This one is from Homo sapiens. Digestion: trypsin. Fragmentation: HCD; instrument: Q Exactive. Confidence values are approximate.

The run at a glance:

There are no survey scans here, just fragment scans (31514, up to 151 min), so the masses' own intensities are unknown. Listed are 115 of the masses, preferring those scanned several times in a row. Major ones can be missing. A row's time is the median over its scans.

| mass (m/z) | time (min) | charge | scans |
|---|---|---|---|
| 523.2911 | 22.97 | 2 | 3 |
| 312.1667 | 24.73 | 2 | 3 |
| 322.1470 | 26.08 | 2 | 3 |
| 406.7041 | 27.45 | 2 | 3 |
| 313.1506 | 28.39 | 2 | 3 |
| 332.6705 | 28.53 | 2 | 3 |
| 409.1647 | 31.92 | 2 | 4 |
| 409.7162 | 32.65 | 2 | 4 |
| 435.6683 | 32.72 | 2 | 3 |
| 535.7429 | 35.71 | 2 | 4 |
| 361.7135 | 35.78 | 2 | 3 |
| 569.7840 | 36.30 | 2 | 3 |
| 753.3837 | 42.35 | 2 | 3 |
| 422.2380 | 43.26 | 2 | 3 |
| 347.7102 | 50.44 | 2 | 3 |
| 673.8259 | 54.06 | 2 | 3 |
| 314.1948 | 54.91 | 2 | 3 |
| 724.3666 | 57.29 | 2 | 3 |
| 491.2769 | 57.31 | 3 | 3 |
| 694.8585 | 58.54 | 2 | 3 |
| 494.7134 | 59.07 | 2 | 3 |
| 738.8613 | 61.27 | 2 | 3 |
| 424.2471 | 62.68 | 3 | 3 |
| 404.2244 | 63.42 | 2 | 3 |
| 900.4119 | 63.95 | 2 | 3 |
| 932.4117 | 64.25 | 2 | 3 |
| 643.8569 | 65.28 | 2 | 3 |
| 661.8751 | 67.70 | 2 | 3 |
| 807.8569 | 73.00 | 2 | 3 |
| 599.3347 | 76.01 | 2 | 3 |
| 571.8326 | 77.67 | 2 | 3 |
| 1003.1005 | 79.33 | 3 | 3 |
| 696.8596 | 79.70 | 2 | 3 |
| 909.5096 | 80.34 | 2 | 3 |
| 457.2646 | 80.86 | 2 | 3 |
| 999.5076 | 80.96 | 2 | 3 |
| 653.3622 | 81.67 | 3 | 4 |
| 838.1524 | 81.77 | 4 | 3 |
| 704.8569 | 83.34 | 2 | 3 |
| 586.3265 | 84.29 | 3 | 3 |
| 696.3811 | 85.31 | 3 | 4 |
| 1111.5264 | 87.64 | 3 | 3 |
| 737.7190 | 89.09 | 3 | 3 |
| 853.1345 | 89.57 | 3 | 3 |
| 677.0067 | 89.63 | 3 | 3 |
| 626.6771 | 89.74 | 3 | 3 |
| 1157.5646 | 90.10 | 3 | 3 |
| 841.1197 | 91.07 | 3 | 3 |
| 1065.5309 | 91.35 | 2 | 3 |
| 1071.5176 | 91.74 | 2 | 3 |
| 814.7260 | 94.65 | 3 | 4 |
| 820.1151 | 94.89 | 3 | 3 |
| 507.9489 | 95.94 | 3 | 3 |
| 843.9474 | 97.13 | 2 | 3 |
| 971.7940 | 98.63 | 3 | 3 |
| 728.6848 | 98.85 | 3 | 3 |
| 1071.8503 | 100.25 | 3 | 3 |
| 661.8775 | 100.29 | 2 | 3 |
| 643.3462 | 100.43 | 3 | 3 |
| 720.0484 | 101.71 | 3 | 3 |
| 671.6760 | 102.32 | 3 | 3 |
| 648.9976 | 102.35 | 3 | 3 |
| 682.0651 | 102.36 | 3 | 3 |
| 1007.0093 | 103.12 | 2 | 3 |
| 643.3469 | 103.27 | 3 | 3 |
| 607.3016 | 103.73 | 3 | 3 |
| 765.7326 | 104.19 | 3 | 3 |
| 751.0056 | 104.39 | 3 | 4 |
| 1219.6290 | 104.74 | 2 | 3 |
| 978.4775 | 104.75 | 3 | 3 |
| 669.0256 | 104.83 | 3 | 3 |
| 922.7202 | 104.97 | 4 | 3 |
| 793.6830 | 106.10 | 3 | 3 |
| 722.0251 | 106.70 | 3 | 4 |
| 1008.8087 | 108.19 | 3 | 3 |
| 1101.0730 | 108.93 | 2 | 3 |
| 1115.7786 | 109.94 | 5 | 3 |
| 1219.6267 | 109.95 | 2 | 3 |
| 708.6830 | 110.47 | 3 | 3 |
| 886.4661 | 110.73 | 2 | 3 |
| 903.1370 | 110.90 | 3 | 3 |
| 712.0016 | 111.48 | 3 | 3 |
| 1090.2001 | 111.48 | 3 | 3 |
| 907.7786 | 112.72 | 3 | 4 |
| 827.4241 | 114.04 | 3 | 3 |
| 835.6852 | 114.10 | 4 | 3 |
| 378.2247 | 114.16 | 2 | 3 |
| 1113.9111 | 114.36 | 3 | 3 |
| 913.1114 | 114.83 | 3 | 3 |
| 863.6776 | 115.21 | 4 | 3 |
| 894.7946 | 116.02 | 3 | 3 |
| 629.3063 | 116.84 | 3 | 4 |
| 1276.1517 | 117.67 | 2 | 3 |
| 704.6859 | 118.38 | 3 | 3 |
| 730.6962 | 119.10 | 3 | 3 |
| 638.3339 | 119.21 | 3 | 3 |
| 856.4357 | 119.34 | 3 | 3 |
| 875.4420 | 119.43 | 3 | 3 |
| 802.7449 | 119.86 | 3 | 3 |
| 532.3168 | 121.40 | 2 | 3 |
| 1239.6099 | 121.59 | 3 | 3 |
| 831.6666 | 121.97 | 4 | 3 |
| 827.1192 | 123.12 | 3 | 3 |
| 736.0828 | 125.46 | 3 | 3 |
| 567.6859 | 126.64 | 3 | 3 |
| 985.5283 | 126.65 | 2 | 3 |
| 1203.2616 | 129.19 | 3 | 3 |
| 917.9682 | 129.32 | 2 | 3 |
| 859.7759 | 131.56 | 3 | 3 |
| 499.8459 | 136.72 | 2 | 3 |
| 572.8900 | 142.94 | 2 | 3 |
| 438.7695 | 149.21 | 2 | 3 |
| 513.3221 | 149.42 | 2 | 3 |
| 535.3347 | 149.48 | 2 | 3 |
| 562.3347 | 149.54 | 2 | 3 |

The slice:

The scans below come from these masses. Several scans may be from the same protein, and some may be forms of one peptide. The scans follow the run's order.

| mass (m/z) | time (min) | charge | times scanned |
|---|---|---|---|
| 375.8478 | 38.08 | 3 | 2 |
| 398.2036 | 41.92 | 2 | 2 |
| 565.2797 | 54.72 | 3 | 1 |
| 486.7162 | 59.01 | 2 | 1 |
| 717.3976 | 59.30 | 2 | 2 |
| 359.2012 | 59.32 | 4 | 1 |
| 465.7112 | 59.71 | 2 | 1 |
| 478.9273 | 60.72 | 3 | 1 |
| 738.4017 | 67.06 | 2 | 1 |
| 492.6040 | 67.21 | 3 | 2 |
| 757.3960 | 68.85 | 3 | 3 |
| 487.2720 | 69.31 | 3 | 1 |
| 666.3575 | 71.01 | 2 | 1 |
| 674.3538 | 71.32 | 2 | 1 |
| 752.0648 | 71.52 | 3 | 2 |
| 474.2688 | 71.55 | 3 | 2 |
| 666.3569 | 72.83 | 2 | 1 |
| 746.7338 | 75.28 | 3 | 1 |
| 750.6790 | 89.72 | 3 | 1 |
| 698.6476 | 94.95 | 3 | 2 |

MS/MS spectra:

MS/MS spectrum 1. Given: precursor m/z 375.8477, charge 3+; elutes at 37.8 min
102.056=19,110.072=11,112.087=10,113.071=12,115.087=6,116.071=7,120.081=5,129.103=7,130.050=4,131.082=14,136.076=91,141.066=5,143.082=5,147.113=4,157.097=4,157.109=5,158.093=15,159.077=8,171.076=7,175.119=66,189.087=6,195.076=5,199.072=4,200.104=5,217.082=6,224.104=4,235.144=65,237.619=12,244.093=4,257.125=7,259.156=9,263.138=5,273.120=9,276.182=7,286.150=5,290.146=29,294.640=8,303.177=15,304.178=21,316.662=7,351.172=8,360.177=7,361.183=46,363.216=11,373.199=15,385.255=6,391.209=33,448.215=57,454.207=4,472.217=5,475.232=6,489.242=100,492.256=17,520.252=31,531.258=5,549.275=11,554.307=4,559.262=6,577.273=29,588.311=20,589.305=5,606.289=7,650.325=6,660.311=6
Proposed peptide: RFSEGTSADR (99%)
Peaks accounted for: {"175.119": "y1", "448.215": "y4", "361.183": "y3", "391.209": "b3", "520.252": "b4", "290.146": "y2", "577.273": "b5", "304.178": "b2", "102.056": "immonium E", "492.256": "a4", "373.199": "b3-H2O", "158.093": "y1-NH3", "131.082": "internal GT-CO", "549.275": "a5", "363.216": "a3", "112.087": "immonium R-NH3", "273.120": "y2-NH3", "159.077": "internal GT", "294.640": "y6-H2O++", "276.182": "a2", "606.289": "y6", "171.076": "internal TS-H2O", "559.262": "b5-H2O", "217.082": "internal SE", "660.311": "b6-H2O", "189.087": "internal TS", "157.109": "y1-H2O", "141.066": "internal GT-H2O", "120.081": "immonium F", "531.258": "y5-H2O", "199.072": "internal SE-H2O"}

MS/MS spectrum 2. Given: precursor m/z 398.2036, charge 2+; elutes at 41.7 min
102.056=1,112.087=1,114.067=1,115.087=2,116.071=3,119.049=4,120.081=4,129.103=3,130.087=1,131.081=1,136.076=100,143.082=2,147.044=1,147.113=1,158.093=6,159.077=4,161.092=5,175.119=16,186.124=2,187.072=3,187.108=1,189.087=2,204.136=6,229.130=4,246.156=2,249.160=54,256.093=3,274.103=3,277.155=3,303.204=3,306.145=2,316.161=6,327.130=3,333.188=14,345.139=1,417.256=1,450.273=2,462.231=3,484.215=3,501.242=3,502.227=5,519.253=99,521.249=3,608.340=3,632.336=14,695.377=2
Proposed peptide: YIGESAR (99%)
Peaks accounted for: {"136.076": "immonium Y", "519.253": "y5", "249.160": "a2", "175.119": "y1", "333.188": "y3", "632.336": "y6", "158.093": "y1-NH3", "502.227": "y5-NH3", "159.077": "internal SA", "229.130": "y2-NH3", "462.231": "y4", "187.072": "internal GE", "277.155": "b2", "501.242": "y5-H2O", "256.093": "internal GES-H2O", "274.103": "internal GES", "246.156": "y2", "112.087": "immonium R-NH3", "131.081": "internal SA-CO", "102.056": "immonium E", "345.139": "internal GESA"}
Looks chimeric with: TSSAFVGK/2 at m/z 398.71, with y1 147.113, b2 189.087, y2 204.136, y3 303.204, y4 450.273, y6 608.340, y7 695.377

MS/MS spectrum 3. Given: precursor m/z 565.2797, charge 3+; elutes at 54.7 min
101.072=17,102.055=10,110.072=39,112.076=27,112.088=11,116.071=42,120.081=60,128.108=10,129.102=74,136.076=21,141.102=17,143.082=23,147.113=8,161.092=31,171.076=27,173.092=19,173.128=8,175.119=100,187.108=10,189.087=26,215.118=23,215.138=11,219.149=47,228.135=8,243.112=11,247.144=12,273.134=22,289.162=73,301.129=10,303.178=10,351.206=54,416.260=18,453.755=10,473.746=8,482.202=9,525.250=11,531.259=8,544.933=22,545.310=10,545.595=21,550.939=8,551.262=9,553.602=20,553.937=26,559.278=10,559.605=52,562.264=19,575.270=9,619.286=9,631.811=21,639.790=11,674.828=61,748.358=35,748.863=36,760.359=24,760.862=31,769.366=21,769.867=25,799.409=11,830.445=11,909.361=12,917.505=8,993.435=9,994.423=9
Proposed peptide: [Acetyl]-RFSEGTSADREIQR (75%); something else (25%)
Peaks accounted for: {"175.119": "y1", "674.828": "y12++", "120.081": "immonium F", "351.206": "y5++", "559.605": "prec-NH3+++", "748.863": "y13++ 13C", "748.358": "y13++", "760.862": "b13++ 13C", "760.359": "b13++", "562.264": "b4", "416.260": "y3", "101.072": "immonium Q", "799.409": "y6-NH3", "112.088": "immonium R-NH3", "639.790": "b11++", "559.278": "prec-H2O+++", "545.310": "y4", "303.178": "y2", "102.055": "immonium E", "575.270": "b10++", "993.435": "b9", "619.286": "b5"}

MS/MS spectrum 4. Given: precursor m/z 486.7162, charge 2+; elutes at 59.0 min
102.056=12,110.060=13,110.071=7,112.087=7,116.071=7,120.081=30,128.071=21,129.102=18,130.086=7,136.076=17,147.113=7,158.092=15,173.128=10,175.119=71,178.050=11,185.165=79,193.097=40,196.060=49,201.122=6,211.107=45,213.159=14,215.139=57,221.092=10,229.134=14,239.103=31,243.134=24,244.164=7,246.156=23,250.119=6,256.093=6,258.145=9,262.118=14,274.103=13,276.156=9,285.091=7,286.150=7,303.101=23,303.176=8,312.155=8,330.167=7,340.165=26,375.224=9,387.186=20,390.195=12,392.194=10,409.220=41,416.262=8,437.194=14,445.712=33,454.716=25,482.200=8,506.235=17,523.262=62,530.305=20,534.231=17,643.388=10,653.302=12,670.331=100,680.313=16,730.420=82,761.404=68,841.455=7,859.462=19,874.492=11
Proposed peptide: [Delta:H(2)C(2)]-EM[Oxidation]FNYAR (90%)
Peaks accounted for: {"670.331": "y5", "175.119": "y1", "523.262": "y4", "409.220": "y3", "239.103": "b2-CH4SO", "120.081": "immonium F", "454.716": "prec-CH4SO++", "246.156": "y2", "303.101": "b2", "128.071": "a1", "506.235": "y4-NH3", "136.076": "immonium Y", "158.092": "y1-NH3", "102.056": "immonium E", "653.302": "y5-NH3", "392.194": "y3-NH3", "285.091": "b2-H2O", "112.087": "immonium R-NH3"}

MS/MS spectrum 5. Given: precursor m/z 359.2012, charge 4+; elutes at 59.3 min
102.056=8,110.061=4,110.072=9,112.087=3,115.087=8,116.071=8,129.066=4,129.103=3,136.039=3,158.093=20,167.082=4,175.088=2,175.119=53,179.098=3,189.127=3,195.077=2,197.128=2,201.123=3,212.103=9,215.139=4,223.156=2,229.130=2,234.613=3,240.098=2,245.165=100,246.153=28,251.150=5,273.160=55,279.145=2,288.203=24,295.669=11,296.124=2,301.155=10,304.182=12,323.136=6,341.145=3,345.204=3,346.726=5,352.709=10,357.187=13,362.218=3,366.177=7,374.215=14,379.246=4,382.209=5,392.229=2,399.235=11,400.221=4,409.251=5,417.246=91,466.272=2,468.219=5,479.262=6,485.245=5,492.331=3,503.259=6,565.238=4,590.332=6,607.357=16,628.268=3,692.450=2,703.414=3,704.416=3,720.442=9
Proposed peptide: KIHIDLPNEQAR (99%)
Peaks accounted for: {"175.119": "y1", "246.153": "y2", "158.093": "y1-NH3", "607.357": "b5", "374.215": "y3", "357.187": "y3-NH3", "304.182": "b5++", "295.669": "b5-NH3++", "110.072": "immonium H", "720.442": "b6", "102.056": "immonium E", "366.177": "internal HID", "323.136": "internal PNE-H2O", "503.259": "y4", "479.262": "internal IHID", "590.332": "b5-NH3", "409.251": "b7++", "485.245": "y4-H2O", "379.246": "b3", "112.087": "immonium R-NH3", "341.145": "internal PNE", "179.098": "y3-NH3++", "362.218": "b3-NH3", "703.414": "b6-NH3", "492.331": "b4", "692.450": "a6", "466.272": "b8++", "229.130": "y2-NH3"}

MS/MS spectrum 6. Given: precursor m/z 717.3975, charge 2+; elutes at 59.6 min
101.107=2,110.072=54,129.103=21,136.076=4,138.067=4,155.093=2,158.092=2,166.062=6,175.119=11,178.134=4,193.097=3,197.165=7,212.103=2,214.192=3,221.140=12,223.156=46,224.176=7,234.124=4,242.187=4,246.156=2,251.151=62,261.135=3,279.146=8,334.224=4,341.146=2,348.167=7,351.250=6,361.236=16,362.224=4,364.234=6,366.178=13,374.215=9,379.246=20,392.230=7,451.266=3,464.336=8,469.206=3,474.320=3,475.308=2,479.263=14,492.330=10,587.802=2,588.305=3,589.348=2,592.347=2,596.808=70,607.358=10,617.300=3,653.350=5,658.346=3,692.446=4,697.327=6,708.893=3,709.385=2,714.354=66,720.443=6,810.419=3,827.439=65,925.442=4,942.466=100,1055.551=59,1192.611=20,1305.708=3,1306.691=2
Same neutral mass as scan 5, in a different charge state and at about the same time. The peaks in common include that scan's b3, b4, b5, b6, y1, y2 and y3.
Proposed peptide: KIHIDLPNEQAR (99%)
Peaks accounted for: {"942.466": "y8", "596.808": "y10++", "714.354": "y6", "827.439": "y7", "251.151": "internal IH", "1055.551": "y9", "110.072": "immonium H", "223.156": "internal IH-CO", "379.246": "b3", "1192.611": "y10", "361.236": "b3-H2O", "479.263": "internal IHID", "366.178": "internal HID", "175.119": "y1", "492.330": "b4", "607.358": "b5", "374.215": "y3", "464.336": "a4", "224.176": "b2-H2O", "364.234": "internal IHI", "697.327": "y6-NH3", "720.443": "b6", "351.250": "a3", "653.350": "y11++", "692.446": "a6", "242.187": "b2", "362.224": "b3-NH3", "925.442": "y8-NH3", "617.300": "y5", "474.320": "b4-H2O", "214.192": "a2", "810.419": "y7-NH3", "469.206": "internal PNEQ", "588.305": "y10-H2O++ 13C", "212.103": "internal PN", "341.146": "internal PNE", "246.156": "y2", "475.308": "b4-NH3", "158.092": "y1-NH3", "101.107": "a1", "587.802": "y10-H2O++", "589.348": "b5-H2O"}

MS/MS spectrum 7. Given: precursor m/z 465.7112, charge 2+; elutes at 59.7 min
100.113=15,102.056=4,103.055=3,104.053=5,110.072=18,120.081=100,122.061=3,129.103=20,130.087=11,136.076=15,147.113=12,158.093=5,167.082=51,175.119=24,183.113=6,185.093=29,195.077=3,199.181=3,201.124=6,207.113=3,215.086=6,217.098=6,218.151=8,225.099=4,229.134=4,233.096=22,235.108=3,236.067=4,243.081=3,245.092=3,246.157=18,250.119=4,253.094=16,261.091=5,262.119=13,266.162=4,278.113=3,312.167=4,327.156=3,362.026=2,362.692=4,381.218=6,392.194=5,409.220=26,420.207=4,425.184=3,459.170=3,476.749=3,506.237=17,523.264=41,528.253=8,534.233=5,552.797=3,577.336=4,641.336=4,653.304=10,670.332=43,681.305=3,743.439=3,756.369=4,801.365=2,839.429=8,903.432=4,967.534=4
Compared with scan 4, this peptide measures about 42.01 Da lighter. Shared peaks include that scan's y1, y2, y3, y4 and y5. Moved by the same mass: scan 4's b2 to 261.091.
Proposed peptide: EMFNYAR (99%)
Peaks accounted for: {"120.081": "immonium F", "670.332": "y5", "523.264": "y4", "409.220": "y3", "175.119": "y1", "233.096": "a2", "246.157": "y2", "506.237": "y4-NH3", "136.076": "immonium Y", "262.119": "internal FN", "653.304": "y5-NH3", "158.093": "y1-NH3", "104.053": "immonium M", "261.091": "b2", "392.194": "y3-NH3", "102.056": "a1", "250.119": "internal NY-CO", "235.108": "internal YA", "243.081": "b2-H2O", "207.113": "internal YA-CO", "425.184": "internal FNY", "327.156": "y5-NH3++", "278.113": "internal NY"}
Looks chimeric with: LDHKFDLM[Oxidation]YAK/3 at m/z 466.24, with y1 147.113, y2 218.151, y4 528.253, y5 641.336, b6 756.369, y7 903.432

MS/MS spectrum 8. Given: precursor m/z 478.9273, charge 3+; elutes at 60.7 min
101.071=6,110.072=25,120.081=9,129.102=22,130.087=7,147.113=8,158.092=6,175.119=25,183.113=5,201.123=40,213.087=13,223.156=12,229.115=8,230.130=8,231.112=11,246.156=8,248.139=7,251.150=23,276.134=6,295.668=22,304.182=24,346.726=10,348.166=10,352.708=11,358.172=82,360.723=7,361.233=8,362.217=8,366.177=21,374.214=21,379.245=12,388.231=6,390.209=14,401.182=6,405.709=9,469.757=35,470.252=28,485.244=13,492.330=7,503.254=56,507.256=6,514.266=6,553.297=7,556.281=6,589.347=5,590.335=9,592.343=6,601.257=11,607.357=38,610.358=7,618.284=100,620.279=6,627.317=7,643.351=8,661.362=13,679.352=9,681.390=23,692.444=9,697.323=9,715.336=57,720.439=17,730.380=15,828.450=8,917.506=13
Compared with scan 6, the neutral mass is about 0.98 Da heavier. Shared peaks include that scan's b3, b4, b5, b6, y1, y2 and y3. Shifted by that mass: that scan's y5 to 618.284, y6 to 715.336.
Proposed peptide: KIHIDLPN[Deamidated]EQAR (99%)
Peaks accounted for: {"618.284": "y5", "358.172": "y6++", "715.336": "y6", "503.254": "y4", "607.357": "b5", "110.072": "immonium H", "175.119": "y1", "304.182": "b5++", "251.150": "internal IH", "295.668": "b5-NH3++", "366.177": "internal HID", "374.214": "y3", "720.439": "b6", "213.087": "internal PN[Deamidated]", "485.244": "y4-H2O", "379.245": "b3", "223.156": "internal IH-CO", "601.257": "y5-NH3", "405.709": "y7-H2O++", "692.444": "a6", "697.323": "y6-H2O", "590.335": "b5-NH3", "361.233": "b3-H2O", "246.156": "y2", "362.217": "b3-NH3", "492.330": "b4", "360.723": "b6++", "158.092": "y1-NH3", "101.071": "immonium Q", "589.347": "b5-H2O"}

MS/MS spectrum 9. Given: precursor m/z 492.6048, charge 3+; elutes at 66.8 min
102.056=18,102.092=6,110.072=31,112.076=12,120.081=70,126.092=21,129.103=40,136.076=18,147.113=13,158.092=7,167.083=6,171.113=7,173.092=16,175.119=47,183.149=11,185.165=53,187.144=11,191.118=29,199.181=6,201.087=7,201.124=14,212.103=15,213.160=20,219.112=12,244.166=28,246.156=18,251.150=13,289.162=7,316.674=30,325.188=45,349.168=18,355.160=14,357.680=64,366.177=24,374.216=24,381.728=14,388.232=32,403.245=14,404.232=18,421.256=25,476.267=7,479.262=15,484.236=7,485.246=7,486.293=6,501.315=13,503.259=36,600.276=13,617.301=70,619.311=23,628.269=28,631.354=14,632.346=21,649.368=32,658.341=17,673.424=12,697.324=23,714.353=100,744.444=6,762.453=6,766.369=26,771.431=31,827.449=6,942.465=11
Compared with scan 6, this peptide measures about 42.01 Da heavier. Shared peaks include that scan's y1, y2, y3, y5, y6 and y8. Moved by the same mass: that scan's b3 to 421.256, b5 to 649.368, b6 to 762.453.
Proposed peptide: [Acetyl]-KIHIDLPNEQAR (90%)
Peaks accounted for: {"714.353": "y6", "617.301": "y5", "357.680": "y6++", "175.119": "y1", "325.188": "b5++", "503.259": "y4", "649.368": "b5", "110.072": "immonium H", "316.674": "b5-NH3++", "421.256": "b3", "374.216": "y3", "366.177": "internal HID", "697.324": "y6-NH3", "632.346": "b5-NH3", "246.156": "y2", "404.232": "b3-NH3", "349.168": "y6-NH3++", "102.056": "immonium E", "212.103": "internal PN", "479.262": "internal IHID", "631.354": "b5-H2O", "381.728": "b6++", "403.245": "b3-H2O", "600.276": "y5-NH3", "251.150": "internal IH", "942.465": "y8", "485.246": "y4-H2O", "171.113": "b1", "158.092": "y1-NH3", "744.444": "b6-H2O", "762.453": "b6"}

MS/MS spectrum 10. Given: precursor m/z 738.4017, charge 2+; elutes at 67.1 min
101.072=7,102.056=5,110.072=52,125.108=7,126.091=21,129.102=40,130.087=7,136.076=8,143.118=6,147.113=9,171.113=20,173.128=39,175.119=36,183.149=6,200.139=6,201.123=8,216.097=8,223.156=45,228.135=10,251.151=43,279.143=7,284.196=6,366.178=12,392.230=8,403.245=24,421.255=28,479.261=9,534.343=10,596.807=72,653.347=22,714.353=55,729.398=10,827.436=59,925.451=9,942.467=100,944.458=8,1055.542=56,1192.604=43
The same neutral mass as scan 9, in a different charge state and at about the same time. The peaks in common include scan 9's b1, b3, y1, y6 and y8.
Proposed peptide: [Acetyl]-KIHIDLPNEQAR (85%); K[Acetyl]IHIDLPNEQAR (5%)
Too few site-determining ions to place the modification firmly.
Peaks accounted for, assuming the first: {"942.467": "y8", "596.807": "y10++", "827.436": "y7", "1055.542": "y9", "714.353": "y6", "110.072": "immonium H", "223.156": "internal IH-CO", "1192.604": "y10", "251.151": "internal IH", "175.119": "y1", "421.255": "b3", "403.245": "b3-H2O", "653.347": "y11++", "171.113": "b1", "366.178": "internal HID", "729.398": "prec-H2O++", "534.343": "b4", "479.261": "internal IHID", "101.072": "immonium Q", "284.196": "b2", "143.118": "a1", "102.056": "immonium E"}

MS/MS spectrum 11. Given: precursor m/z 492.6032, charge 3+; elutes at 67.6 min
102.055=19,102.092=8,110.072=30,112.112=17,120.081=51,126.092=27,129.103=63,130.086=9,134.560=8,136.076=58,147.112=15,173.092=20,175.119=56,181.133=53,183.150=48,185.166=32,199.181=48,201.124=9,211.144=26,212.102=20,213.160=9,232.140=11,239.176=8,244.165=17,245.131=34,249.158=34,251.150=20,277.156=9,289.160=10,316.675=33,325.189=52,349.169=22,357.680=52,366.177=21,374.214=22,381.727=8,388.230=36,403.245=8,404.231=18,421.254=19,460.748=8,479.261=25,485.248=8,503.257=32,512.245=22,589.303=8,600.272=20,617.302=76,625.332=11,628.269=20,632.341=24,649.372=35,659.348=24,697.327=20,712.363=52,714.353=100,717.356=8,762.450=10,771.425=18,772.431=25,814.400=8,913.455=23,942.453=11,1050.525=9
Proposed peptide: [Acetyl]-KIHIDLPNEQAR (35%); something else (65%)
Peaks accounted for: {"714.353": "y6", "617.302": "y5", "175.119": "y1", "357.680": "y6++", "325.189": "b5++", "649.372": "b5", "316.675": "b5-NH3++", "503.257": "y4", "110.072": "immonium H", "479.261": "internal IHID", "632.341": "b5-NH3", "374.214": "y3", "349.169": "y6-NH3++", "366.177": "internal HID", "600.272": "y5-NH3", "697.327": "y6-NH3", "102.055": "immonium E", "421.254": "b3", "404.231": "b3-NH3", "942.453": "y8", "762.450": "b6", "403.245": "b3-H2O", "381.727": "b6++", "485.248": "y4-H2O"}

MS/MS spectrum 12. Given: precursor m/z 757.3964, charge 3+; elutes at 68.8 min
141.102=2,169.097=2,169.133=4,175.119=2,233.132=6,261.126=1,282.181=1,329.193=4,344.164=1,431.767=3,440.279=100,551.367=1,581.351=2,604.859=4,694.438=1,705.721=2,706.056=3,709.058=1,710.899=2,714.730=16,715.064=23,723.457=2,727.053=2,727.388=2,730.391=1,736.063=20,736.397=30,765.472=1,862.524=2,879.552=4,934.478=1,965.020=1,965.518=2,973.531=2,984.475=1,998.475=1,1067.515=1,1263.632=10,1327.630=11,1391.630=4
Proposed peptide: M[Oxidation]IM[Oxidation]ATNRPDTLDPALLRPGR (90%)
Peaks accounted for: {"440.279": "y8++", "736.397": "prec-CH4SO+++ 13C", "736.063": "prec-CH4SO+++", "1327.630": "b12-CH4SO", "233.132": "a2", "1391.630": "b12", "329.193": "y3", "604.859": "y11++", "879.552": "y8", "431.767": "y8-NH3++", "862.524": "y8-NH3", "169.097": "internal PA", "175.119": "y1", "141.102": "internal PA-CO", "710.899": "y13++", "581.351": "y5-NH3", "998.475": "b9-CH4SO", "694.438": "y6-NH3", "551.367": "internal PALLR", "344.164": "b3-CH4SO", "261.126": "b2", "282.181": "internal PAL", "765.472": "y7-NH3"}

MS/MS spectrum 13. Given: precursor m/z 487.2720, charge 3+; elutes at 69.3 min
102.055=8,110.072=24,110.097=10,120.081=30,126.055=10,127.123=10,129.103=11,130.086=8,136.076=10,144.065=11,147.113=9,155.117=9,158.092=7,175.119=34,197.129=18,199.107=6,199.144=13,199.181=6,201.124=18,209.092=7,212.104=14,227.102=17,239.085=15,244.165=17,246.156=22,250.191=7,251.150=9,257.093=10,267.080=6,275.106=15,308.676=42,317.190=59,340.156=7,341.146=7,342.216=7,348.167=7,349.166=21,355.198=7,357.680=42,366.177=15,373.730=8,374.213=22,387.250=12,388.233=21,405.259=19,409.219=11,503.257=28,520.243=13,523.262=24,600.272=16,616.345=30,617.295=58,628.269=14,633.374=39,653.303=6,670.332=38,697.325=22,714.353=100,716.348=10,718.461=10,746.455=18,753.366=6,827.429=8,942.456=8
Compared with scan 6, the neutral mass is about 26.01 Da heavier. Shared peaks include that scan's y1, y2, y3, y5, y6, y7 and y8. Moved by the same mass: scan 6's b3 to 405.259, b5 to 633.374, b6 to 746.455.
Proposed peptide: [Delta:H(2)C(2)]-KIHIDLPNEQAR (90%)
Peaks accounted for: {"714.353": "y6", "317.190": "b5++", "617.295": "y5", "308.676": "b5-NH3++", "357.680": "y6++", "633.374": "b5", "175.119": "y1", "616.345": "b5-NH3", "503.257": "y4", "110.072": "immonium H", "697.325": "y6-NH3", "246.156": "y2", "374.213": "y3", "349.166": "y6-NH3++", "388.233": "b3-NH3", "405.259": "b3", "746.455": "b6", "600.272": "y5-NH3", "366.177": "internal HID", "212.104": "internal PN", "387.250": "b3-H2O", "127.123": "a1", "718.461": "a6", "251.150": "internal IH", "155.117": "b1", "102.055": "immonium E", "827.429": "y7", "373.730": "b6++", "942.456": "y8", "158.092": "y1-NH3", "341.146": "internal PNE", "250.191": "b2-H2O"}

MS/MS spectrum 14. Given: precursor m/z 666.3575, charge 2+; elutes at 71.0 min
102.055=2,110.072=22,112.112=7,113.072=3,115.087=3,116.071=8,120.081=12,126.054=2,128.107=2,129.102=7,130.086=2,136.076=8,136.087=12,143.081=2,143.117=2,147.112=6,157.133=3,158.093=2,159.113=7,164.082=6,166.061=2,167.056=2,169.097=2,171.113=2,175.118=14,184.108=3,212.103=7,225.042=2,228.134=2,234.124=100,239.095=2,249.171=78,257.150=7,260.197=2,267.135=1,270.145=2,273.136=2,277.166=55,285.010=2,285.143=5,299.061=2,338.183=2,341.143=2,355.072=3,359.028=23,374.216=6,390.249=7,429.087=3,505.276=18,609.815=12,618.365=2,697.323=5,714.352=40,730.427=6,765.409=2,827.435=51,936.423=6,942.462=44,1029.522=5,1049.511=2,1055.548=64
Proposed peptide: [Delta:H(2)C(2)]-IHIDLPNEQAR (45%); something else (55%)
Peaks accounted for: {"249.171": "a2", "1055.548": "y9", "277.166": "b2", "827.435": "y7", "942.462": "y8", "714.352": "y6", "110.072": "immonium H", "505.276": "b4", "175.118": "y1", "112.112": "a1", "212.103": "internal PN", "390.249": "b3", "374.216": "y3", "697.323": "y6-NH3", "184.108": "internal PN-CO", "158.093": "y1-NH3", "102.055": "immonium E", "618.365": "b5", "341.143": "internal PNE"}

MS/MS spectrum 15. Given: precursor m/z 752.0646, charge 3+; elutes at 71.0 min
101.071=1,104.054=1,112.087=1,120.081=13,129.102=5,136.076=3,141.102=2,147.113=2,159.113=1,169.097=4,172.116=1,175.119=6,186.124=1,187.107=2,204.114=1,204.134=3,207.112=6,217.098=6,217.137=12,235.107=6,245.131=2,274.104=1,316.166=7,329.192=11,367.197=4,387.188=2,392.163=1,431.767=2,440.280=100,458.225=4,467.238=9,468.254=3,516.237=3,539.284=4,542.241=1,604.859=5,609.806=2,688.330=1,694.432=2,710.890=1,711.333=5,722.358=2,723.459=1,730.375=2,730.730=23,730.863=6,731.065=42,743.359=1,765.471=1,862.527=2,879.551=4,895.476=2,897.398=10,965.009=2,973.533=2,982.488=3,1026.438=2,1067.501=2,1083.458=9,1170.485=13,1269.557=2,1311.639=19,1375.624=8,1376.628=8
Relative to scan 12, the neutral mass is about 16.00 Da lighter. The peaks in common include scan 12's y1, y3, y8, y8++, y11++ and y13++. Moved by the same mass: scan 12's b2 to 245.131, b12 to 1375.624.
Proposed peptide: MIM[Oxidation]ATNRPDTLDPALLRPGR (80%); M[Oxidation]IMATNRPDTLDPALLRPGR (10%)
Too few site-determining ions to place the modification firmly.
Peaks accounted for, assuming the first: {"440.280": "y8++", "731.065": "prec-CH4SO+++ 13C", "730.730": "prec-CH4SO+++", "1311.639": "b12-CH4SO", "217.137": "a2", "329.192": "y3", "1376.628": "b12 13C", "1375.624": "b12", "175.119": "y1", "604.859": "y11++", "879.551": "y8", "245.131": "b2", "694.432": "y6-NH3", "862.527": "y8-NH3", "431.767": "y8-NH3++", "542.241": "internal PDTLD", "112.087": "immonium R-NH3", "710.890": "y13++", "765.471": "y7-NH3", "392.163": "b3", "104.054": "immonium M"}
Looks chimeric with: FSVSGEGEGDATYGK/2 at m/z 752.33, with y1 147.113, y2 204.134, b2 235.107, y3 367.197, y5 539.284, y7 711.333, y9 897.398, y10 1026.438, y11 1083.458, y12 1170.485, y13 1269.557

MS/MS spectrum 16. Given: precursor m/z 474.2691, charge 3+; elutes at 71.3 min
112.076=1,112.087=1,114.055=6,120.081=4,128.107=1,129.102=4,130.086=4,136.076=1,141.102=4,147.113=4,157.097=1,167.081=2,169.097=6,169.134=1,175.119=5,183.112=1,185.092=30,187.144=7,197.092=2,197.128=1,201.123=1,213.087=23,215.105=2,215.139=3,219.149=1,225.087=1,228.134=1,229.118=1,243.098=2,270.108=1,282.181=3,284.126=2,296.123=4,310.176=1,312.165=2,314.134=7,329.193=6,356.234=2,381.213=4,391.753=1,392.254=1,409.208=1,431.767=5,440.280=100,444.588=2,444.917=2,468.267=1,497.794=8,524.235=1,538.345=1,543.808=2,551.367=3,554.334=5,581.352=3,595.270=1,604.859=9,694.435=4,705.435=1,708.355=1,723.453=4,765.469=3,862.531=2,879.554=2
Against scan 12, the neutral mass is about 849.38 Da lighter. Shared peaks include that scan's y1, y3, y8, y8++ and y11++.
Proposed peptide: PDTLDPALLRPGR (99%)
Peaks accounted for: {"440.280": "y8++", "185.092": "a2", "213.087": "b2", "604.859": "y11++", "497.794": "y9++", "314.134": "b3", "187.144": "internal TL-CO", "169.097": "internal PA", "329.193": "y3", "431.767": "y8-NH3++", "554.334": "y10++", "175.119": "y1", "141.102": "internal PA-CO", "296.123": "b3-H2O", "694.435": "y6-NH3", "581.352": "y5-NH3", "765.469": "y7-NH3", "282.181": "internal PAL", "215.139": "internal TL", "551.367": "internal PALLR", "284.126": "internal DPA", "356.234": "y6++", "862.531": "y8-NH3", "312.165": "y3-NH3", "879.554": "y8", "468.267": "prec-H2O+++", "112.087": "immonium R-NH3", "391.753": "y7++", "409.208": "b4-H2O", "229.118": "internal LD", "524.235": "b5-H2O", "197.128": "internal TL-H2O", "201.123": "internal LD-CO"}

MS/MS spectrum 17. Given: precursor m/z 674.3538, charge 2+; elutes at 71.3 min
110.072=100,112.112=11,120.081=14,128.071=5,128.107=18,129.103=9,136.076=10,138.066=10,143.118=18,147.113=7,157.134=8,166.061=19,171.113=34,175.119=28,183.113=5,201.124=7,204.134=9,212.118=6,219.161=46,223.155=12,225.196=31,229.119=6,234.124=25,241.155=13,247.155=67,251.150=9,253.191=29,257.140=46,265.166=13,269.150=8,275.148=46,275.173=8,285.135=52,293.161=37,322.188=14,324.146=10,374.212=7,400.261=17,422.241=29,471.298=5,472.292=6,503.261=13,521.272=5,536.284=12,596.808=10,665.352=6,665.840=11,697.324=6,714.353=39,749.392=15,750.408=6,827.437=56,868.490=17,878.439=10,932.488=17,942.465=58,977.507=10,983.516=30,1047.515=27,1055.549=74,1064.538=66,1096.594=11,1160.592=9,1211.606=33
Compared with scan 10, this peptide measures about 128.10 Da lighter. Shared peaks include that scan's y1, y6, y7, y8, y9 and y10++. Shifted by that mass: that scan's b3 to 293.161 (b2 here).
Proposed peptide: [Acetyl]-IHIDLPNEQAR (85%); something else (15%)
Peaks accounted for: {"110.072": "immonium H", "1055.549": "y9", "942.465": "y8", "827.437": "y7", "275.148": "b2-H2O", "714.353": "y6", "293.161": "b2", "175.119": "y1", "128.107": "a1", "503.261": "y4", "265.166": "a2", "665.840": "prec-NH3++", "596.808": "y10++", "374.212": "y3", "697.324": "y6-NH3", "665.352": "prec-H2O++", "521.272": "b4"}

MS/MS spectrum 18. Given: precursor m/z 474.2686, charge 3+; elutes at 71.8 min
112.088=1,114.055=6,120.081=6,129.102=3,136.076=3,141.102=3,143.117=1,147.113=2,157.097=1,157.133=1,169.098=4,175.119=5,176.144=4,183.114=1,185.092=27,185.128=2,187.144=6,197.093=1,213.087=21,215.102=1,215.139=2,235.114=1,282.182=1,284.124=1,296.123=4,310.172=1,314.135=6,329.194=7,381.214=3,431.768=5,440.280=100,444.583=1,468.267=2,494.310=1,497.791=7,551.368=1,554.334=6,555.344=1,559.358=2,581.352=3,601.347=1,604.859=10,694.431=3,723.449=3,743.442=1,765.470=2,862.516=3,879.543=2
Same precursor as scan 16. The peaks in common include that scan's b3, y1, y3, y8, y8++, y9++, y10++ and y11++.
Proposed peptide: PDTLDPALLRPGR (99%)
Peaks accounted for: {"440.280": "y8++", "185.092": "a2", "213.087": "b2", "604.859": "y11++", "497.791": "y9++", "329.194": "y3", "187.144": "internal TL-CO", "314.135": "b3", "554.334": "y10++", "431.768": "y8-NH3++", "175.119": "y1", "169.098": "internal PA", "296.123": "b3-H2O", "141.102": "internal PA-CO", "581.352": "y5-NH3", "694.431": "y6-NH3", "468.267": "prec-H2O+++", "879.543": "y8", "765.470": "y7-NH3", "185.128": "internal AL", "215.139": "internal TL", "157.133": "internal AL-CO", "551.368": "internal PALLR", "282.182": "internal PAL", "112.088": "immonium R-NH3", "284.124": "internal DPA"}

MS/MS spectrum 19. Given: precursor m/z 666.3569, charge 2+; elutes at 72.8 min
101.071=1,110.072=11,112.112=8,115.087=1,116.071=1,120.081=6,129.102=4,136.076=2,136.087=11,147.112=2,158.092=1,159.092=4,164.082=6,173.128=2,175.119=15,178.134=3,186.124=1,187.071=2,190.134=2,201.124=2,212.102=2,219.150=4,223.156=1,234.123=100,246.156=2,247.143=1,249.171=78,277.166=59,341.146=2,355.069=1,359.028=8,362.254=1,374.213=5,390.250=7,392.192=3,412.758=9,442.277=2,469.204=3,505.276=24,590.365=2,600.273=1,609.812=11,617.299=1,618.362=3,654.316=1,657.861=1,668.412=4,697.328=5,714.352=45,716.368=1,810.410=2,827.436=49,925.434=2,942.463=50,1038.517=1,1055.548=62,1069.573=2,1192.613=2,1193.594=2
Relative to scan 13, the neutral mass is about 128.09 Da lighter. Shared peaks include scan 13's y1, y2, y3, y5, y6, y7 and y8. Shifted by that mass: scan 13's b3 to 277.166 (b2 here), b5 to 505.276 (b4 here), b6 to 618.362 (b5 here).
Proposed peptide: [Delta:H(2)C(2)]-IHIDLPNEQAR (85%); something else (15%)
Peaks accounted for: {"249.171": "a2", "1055.548": "y9", "277.166": "b2", "942.463": "y8", "827.436": "y7", "714.352": "y6", "505.276": "b4", "175.119": "y1", "110.072": "immonium H", "112.112": "a1", "390.250": "b3", "697.328": "y6-NH3", "374.213": "y3", "469.204": "internal PNEQ", "618.362": "b5", "925.434": "y8-NH3", "1192.613": "y10", "341.146": "internal PNE", "810.410": "y7-NH3", "212.102": "internal PN", "246.156": "y2", "590.365": "a5", "158.092": "y1-NH3", "362.254": "a3", "1038.517": "y9-NH3", "617.299": "y5", "600.273": "y5-NH3", "101.071": "immonium Q"}

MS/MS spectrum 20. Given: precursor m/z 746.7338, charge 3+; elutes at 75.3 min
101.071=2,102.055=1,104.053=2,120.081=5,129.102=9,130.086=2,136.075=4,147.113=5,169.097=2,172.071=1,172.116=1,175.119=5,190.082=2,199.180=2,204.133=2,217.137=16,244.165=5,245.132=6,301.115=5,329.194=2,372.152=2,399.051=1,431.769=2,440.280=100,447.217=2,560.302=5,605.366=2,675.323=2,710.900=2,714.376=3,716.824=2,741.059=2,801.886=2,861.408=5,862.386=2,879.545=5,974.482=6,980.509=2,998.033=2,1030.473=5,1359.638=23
Compared with scan 12, the neutral mass is about 31.99 Da lighter. The peaks in common include that scan's y1, y3, y8, y8++ and y13++. Shifted by that mass: that scan's b12 to 1359.638.
Proposed peptide: MIMATNRPDTLDPALLRPGR (90%)
Peaks accounted for: {"440.280": "y8++", "1359.638": "b12", "217.137": "a2", "245.132": "b2", "1030.473": "b9", "879.545": "y8", "175.119": "y1", "169.097": "internal PA", "329.194": "y3", "431.769": "y8-NH3++", "741.059": "prec-NH3+++", "710.900": "y13++", "104.053": "immonium M"}
Looks chimeric with: DGQAM[Oxidation]LWDLNEGK/2 at m/z 746.84, with y1 147.113, y2 204.133, b3 301.115, b4 372.152, y4 447.217, y5 560.302, y7 861.408

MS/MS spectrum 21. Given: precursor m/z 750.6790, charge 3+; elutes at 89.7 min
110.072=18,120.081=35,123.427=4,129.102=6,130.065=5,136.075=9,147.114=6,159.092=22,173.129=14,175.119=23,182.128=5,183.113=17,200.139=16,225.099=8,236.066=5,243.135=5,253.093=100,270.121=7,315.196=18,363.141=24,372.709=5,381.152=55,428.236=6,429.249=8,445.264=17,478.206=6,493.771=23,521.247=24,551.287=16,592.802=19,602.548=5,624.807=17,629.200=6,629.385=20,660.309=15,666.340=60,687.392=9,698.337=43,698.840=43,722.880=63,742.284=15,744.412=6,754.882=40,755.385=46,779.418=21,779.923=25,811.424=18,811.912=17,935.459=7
Proposed peptide: DHQPC[Trioxidation]IIFM[Oxidation]DEIDAIGGRR (90%)
Peaks accounted for: {"253.093": "b2", "722.880": "y13-CH4SO++", "666.340": "y12-CH4SO++", "381.152": "b3", "755.385": "y13++ 13C", "698.840": "y12++ 13C", "698.337": "y12++", "754.882": "y13++", "120.081": "immonium F", "363.141": "b3-H2O", "493.771": "y9++", "175.119": "y1", "629.385": "y6", "592.802": "y11-CH4SO++", "315.196": "y6++", "811.424": "y14++", "110.072": "immonium H", "445.264": "y4", "624.807": "y11++", "551.287": "y10++", "742.284": "b6", "225.099": "a2", "429.249": "y8++", "744.412": "y7", "629.200": "b5", "428.236": "y4-NH3", "478.206": "b4", "372.709": "y7++", "243.135": "internal EI"}

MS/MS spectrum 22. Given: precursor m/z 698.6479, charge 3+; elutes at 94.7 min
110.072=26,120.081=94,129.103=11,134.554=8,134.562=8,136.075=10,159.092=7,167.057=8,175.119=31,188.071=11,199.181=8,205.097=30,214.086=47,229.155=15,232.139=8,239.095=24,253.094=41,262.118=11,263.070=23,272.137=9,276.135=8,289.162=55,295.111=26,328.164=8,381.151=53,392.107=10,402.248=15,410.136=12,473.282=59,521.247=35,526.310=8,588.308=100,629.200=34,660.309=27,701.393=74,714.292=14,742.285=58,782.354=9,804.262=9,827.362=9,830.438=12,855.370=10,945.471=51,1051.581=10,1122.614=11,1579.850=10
Against scan 21, the neutral mass is about 156.09 Da lighter. Shared peaks include scan 21's b2, b3, b5, b6 and y1. Moved by the same mass: scan 21's y4 to 289.162 (y3 here), y6 to 473.282 (y5 here), y7 to 588.308 (y6 here).
Proposed peptide: DHQPC[Trioxidation]IIFM[Oxidation]DEIDAIGGR (90%)
Peaks accounted for: {"588.308": "y6", "120.081": "immonium F", "701.393": "y7", "473.282": "y5", "742.285": "b6", "289.162": "y3", "381.151": "b3", "945.471": "y9", "253.094": "b2", "629.200": "b5", "175.119": "y1", "660.309": "y17+++", "110.072": "immonium H", "295.111": "internal FM[Oxidation]", "263.070": "internal M[Oxidation]D", "402.248": "y4", "714.292": "a6", "410.136": "internal FM[Oxidation]D", "830.438": "y8", "855.370": "b7", "272.137": "y3-NH3", "232.139": "y2"}

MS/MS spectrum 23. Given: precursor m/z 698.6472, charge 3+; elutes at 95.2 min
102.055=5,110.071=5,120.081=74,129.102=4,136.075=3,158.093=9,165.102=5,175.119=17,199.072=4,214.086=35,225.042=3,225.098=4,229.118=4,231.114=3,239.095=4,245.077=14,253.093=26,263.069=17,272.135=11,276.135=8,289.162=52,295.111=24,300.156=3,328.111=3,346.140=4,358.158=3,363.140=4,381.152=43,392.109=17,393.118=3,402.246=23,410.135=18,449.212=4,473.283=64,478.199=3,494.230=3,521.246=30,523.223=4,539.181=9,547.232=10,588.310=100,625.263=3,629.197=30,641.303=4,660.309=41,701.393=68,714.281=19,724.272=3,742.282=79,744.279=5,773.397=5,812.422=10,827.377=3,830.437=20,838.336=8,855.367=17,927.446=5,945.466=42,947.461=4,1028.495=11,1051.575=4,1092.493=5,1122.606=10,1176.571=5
The same precursor as scan 22. Shared peaks include that scan's y3, y4, y5, y6, y7, y8, y9 and y17+++.
Proposed peptide: DHQPC[Trioxidation]IIFM[Oxidation]DEIDAIGGR (90%)
Peaks accounted for: {"588.310": "y6", "742.282": "b6", "120.081": "immonium F", "701.393": "y7", "473.283": "y5", "289.162": "y3", "381.152": "b3", "945.466": "y9", "660.309": "y17+++", "629.197": "b5", "253.093": "b2", "295.111": "internal FM[Oxidation]", "402.246": "y4", "830.437": "y8", "410.135": "internal FM[Oxidation]D", "175.119": "y1", "392.109": "internal M[Oxidation]DE", "855.367": "b7", "263.069": "internal M[Oxidation]D", "245.077": "internal DE", "272.135": "y3-NH3", "1028.495": "y10-CH4SO", "812.422": "y8-H2O", "158.093": "y1-NH3", "539.181": "internal FM[Oxidation]DE", "838.336": "b7-NH3", "110.071": "immonium H", "102.055": "immonium E", "927.446": "y9-H2O", "1092.493": "y10", "363.140": "b3-H2O", "225.098": "a2", "523.223": "internal IFM[Oxidation]D", "229.118": "internal ID", "724.272": "b6-H2O", "358.158": "internal DEI", "300.156": "internal IDA"}

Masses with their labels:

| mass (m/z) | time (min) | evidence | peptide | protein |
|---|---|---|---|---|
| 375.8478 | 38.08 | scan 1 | RFSEGTSADR | PSMC6 |
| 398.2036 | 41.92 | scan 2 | YIGESAR | PSMC6 |
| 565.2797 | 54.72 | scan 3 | [Acetyl]-RFSEGTSADREIQR (uncertain) | PSMC6, if the peptide is right |
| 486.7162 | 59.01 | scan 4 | [Delta:H(2)C(2)]-EM[Oxidation]FNYAR | PSMC6 |
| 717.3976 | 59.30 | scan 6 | KIHIDLPNEQAR | PSMC6 |
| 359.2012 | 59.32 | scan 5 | KIHIDLPNEQAR | PSMC6 |
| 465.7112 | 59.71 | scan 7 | EMFNYAR | PSMC6 |
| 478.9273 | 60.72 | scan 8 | KIHIDLPN[Deamidated]EQAR | PSMC6 |
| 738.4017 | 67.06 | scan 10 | [Acetyl]-KIHIDLPNEQAR (site uncertain) | PSMC6 |
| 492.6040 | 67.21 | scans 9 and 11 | [Acetyl]-KIHIDLPNEQAR | PSMC6 |
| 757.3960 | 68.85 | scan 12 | M[Oxidation]IM[Oxidation]ATNRPDTLDPALLRPGR | PSMC6 |
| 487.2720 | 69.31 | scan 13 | [Delta:H(2)C(2)]-KIHIDLPNEQAR | PSMC6 |
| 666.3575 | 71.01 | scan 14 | [Delta:H(2)C(2)]-IHIDLPNEQAR (only a guess) | PSMC6, if the peptide is right |
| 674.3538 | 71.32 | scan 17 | [Acetyl]-IHIDLPNEQAR | PSMC6 |
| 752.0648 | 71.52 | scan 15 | MIM[Oxidation]ATNRPDTLDPALLRPGR (site uncertain) | PSMC6 |
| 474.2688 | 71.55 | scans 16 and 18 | PDTLDPALLRPGR | PSMC6 |
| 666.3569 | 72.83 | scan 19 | [Delta:H(2)C(2)]-IHIDLPNEQAR | PSMC6 |
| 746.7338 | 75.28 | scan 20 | MIMATNRPDTLDPALLRPGR | PSMC6 |
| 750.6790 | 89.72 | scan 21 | DHQPC[Trioxidation]IIFM[Oxidation]DEIDAIGGRR | PSMC6 |
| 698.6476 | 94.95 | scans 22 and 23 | DHQPC[Trioxidation]IIFM[Oxidation]DEIDAIGGR | PSMC6 |

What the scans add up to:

- Scans 1, 2, 4, 5, 6, 7, 8, 9, 10, 12, 13, 15, 16, 17, 18, 19, 20, 21, 22 and 23: 9 peptides of 26S proteasome regulatory subunit 10B (PSMC6, P62333). These scans cover residues 207-213, 217-251, 275-294 and 298-309 of its 389 residues. Scans 3, 11 and 14 may belong here too.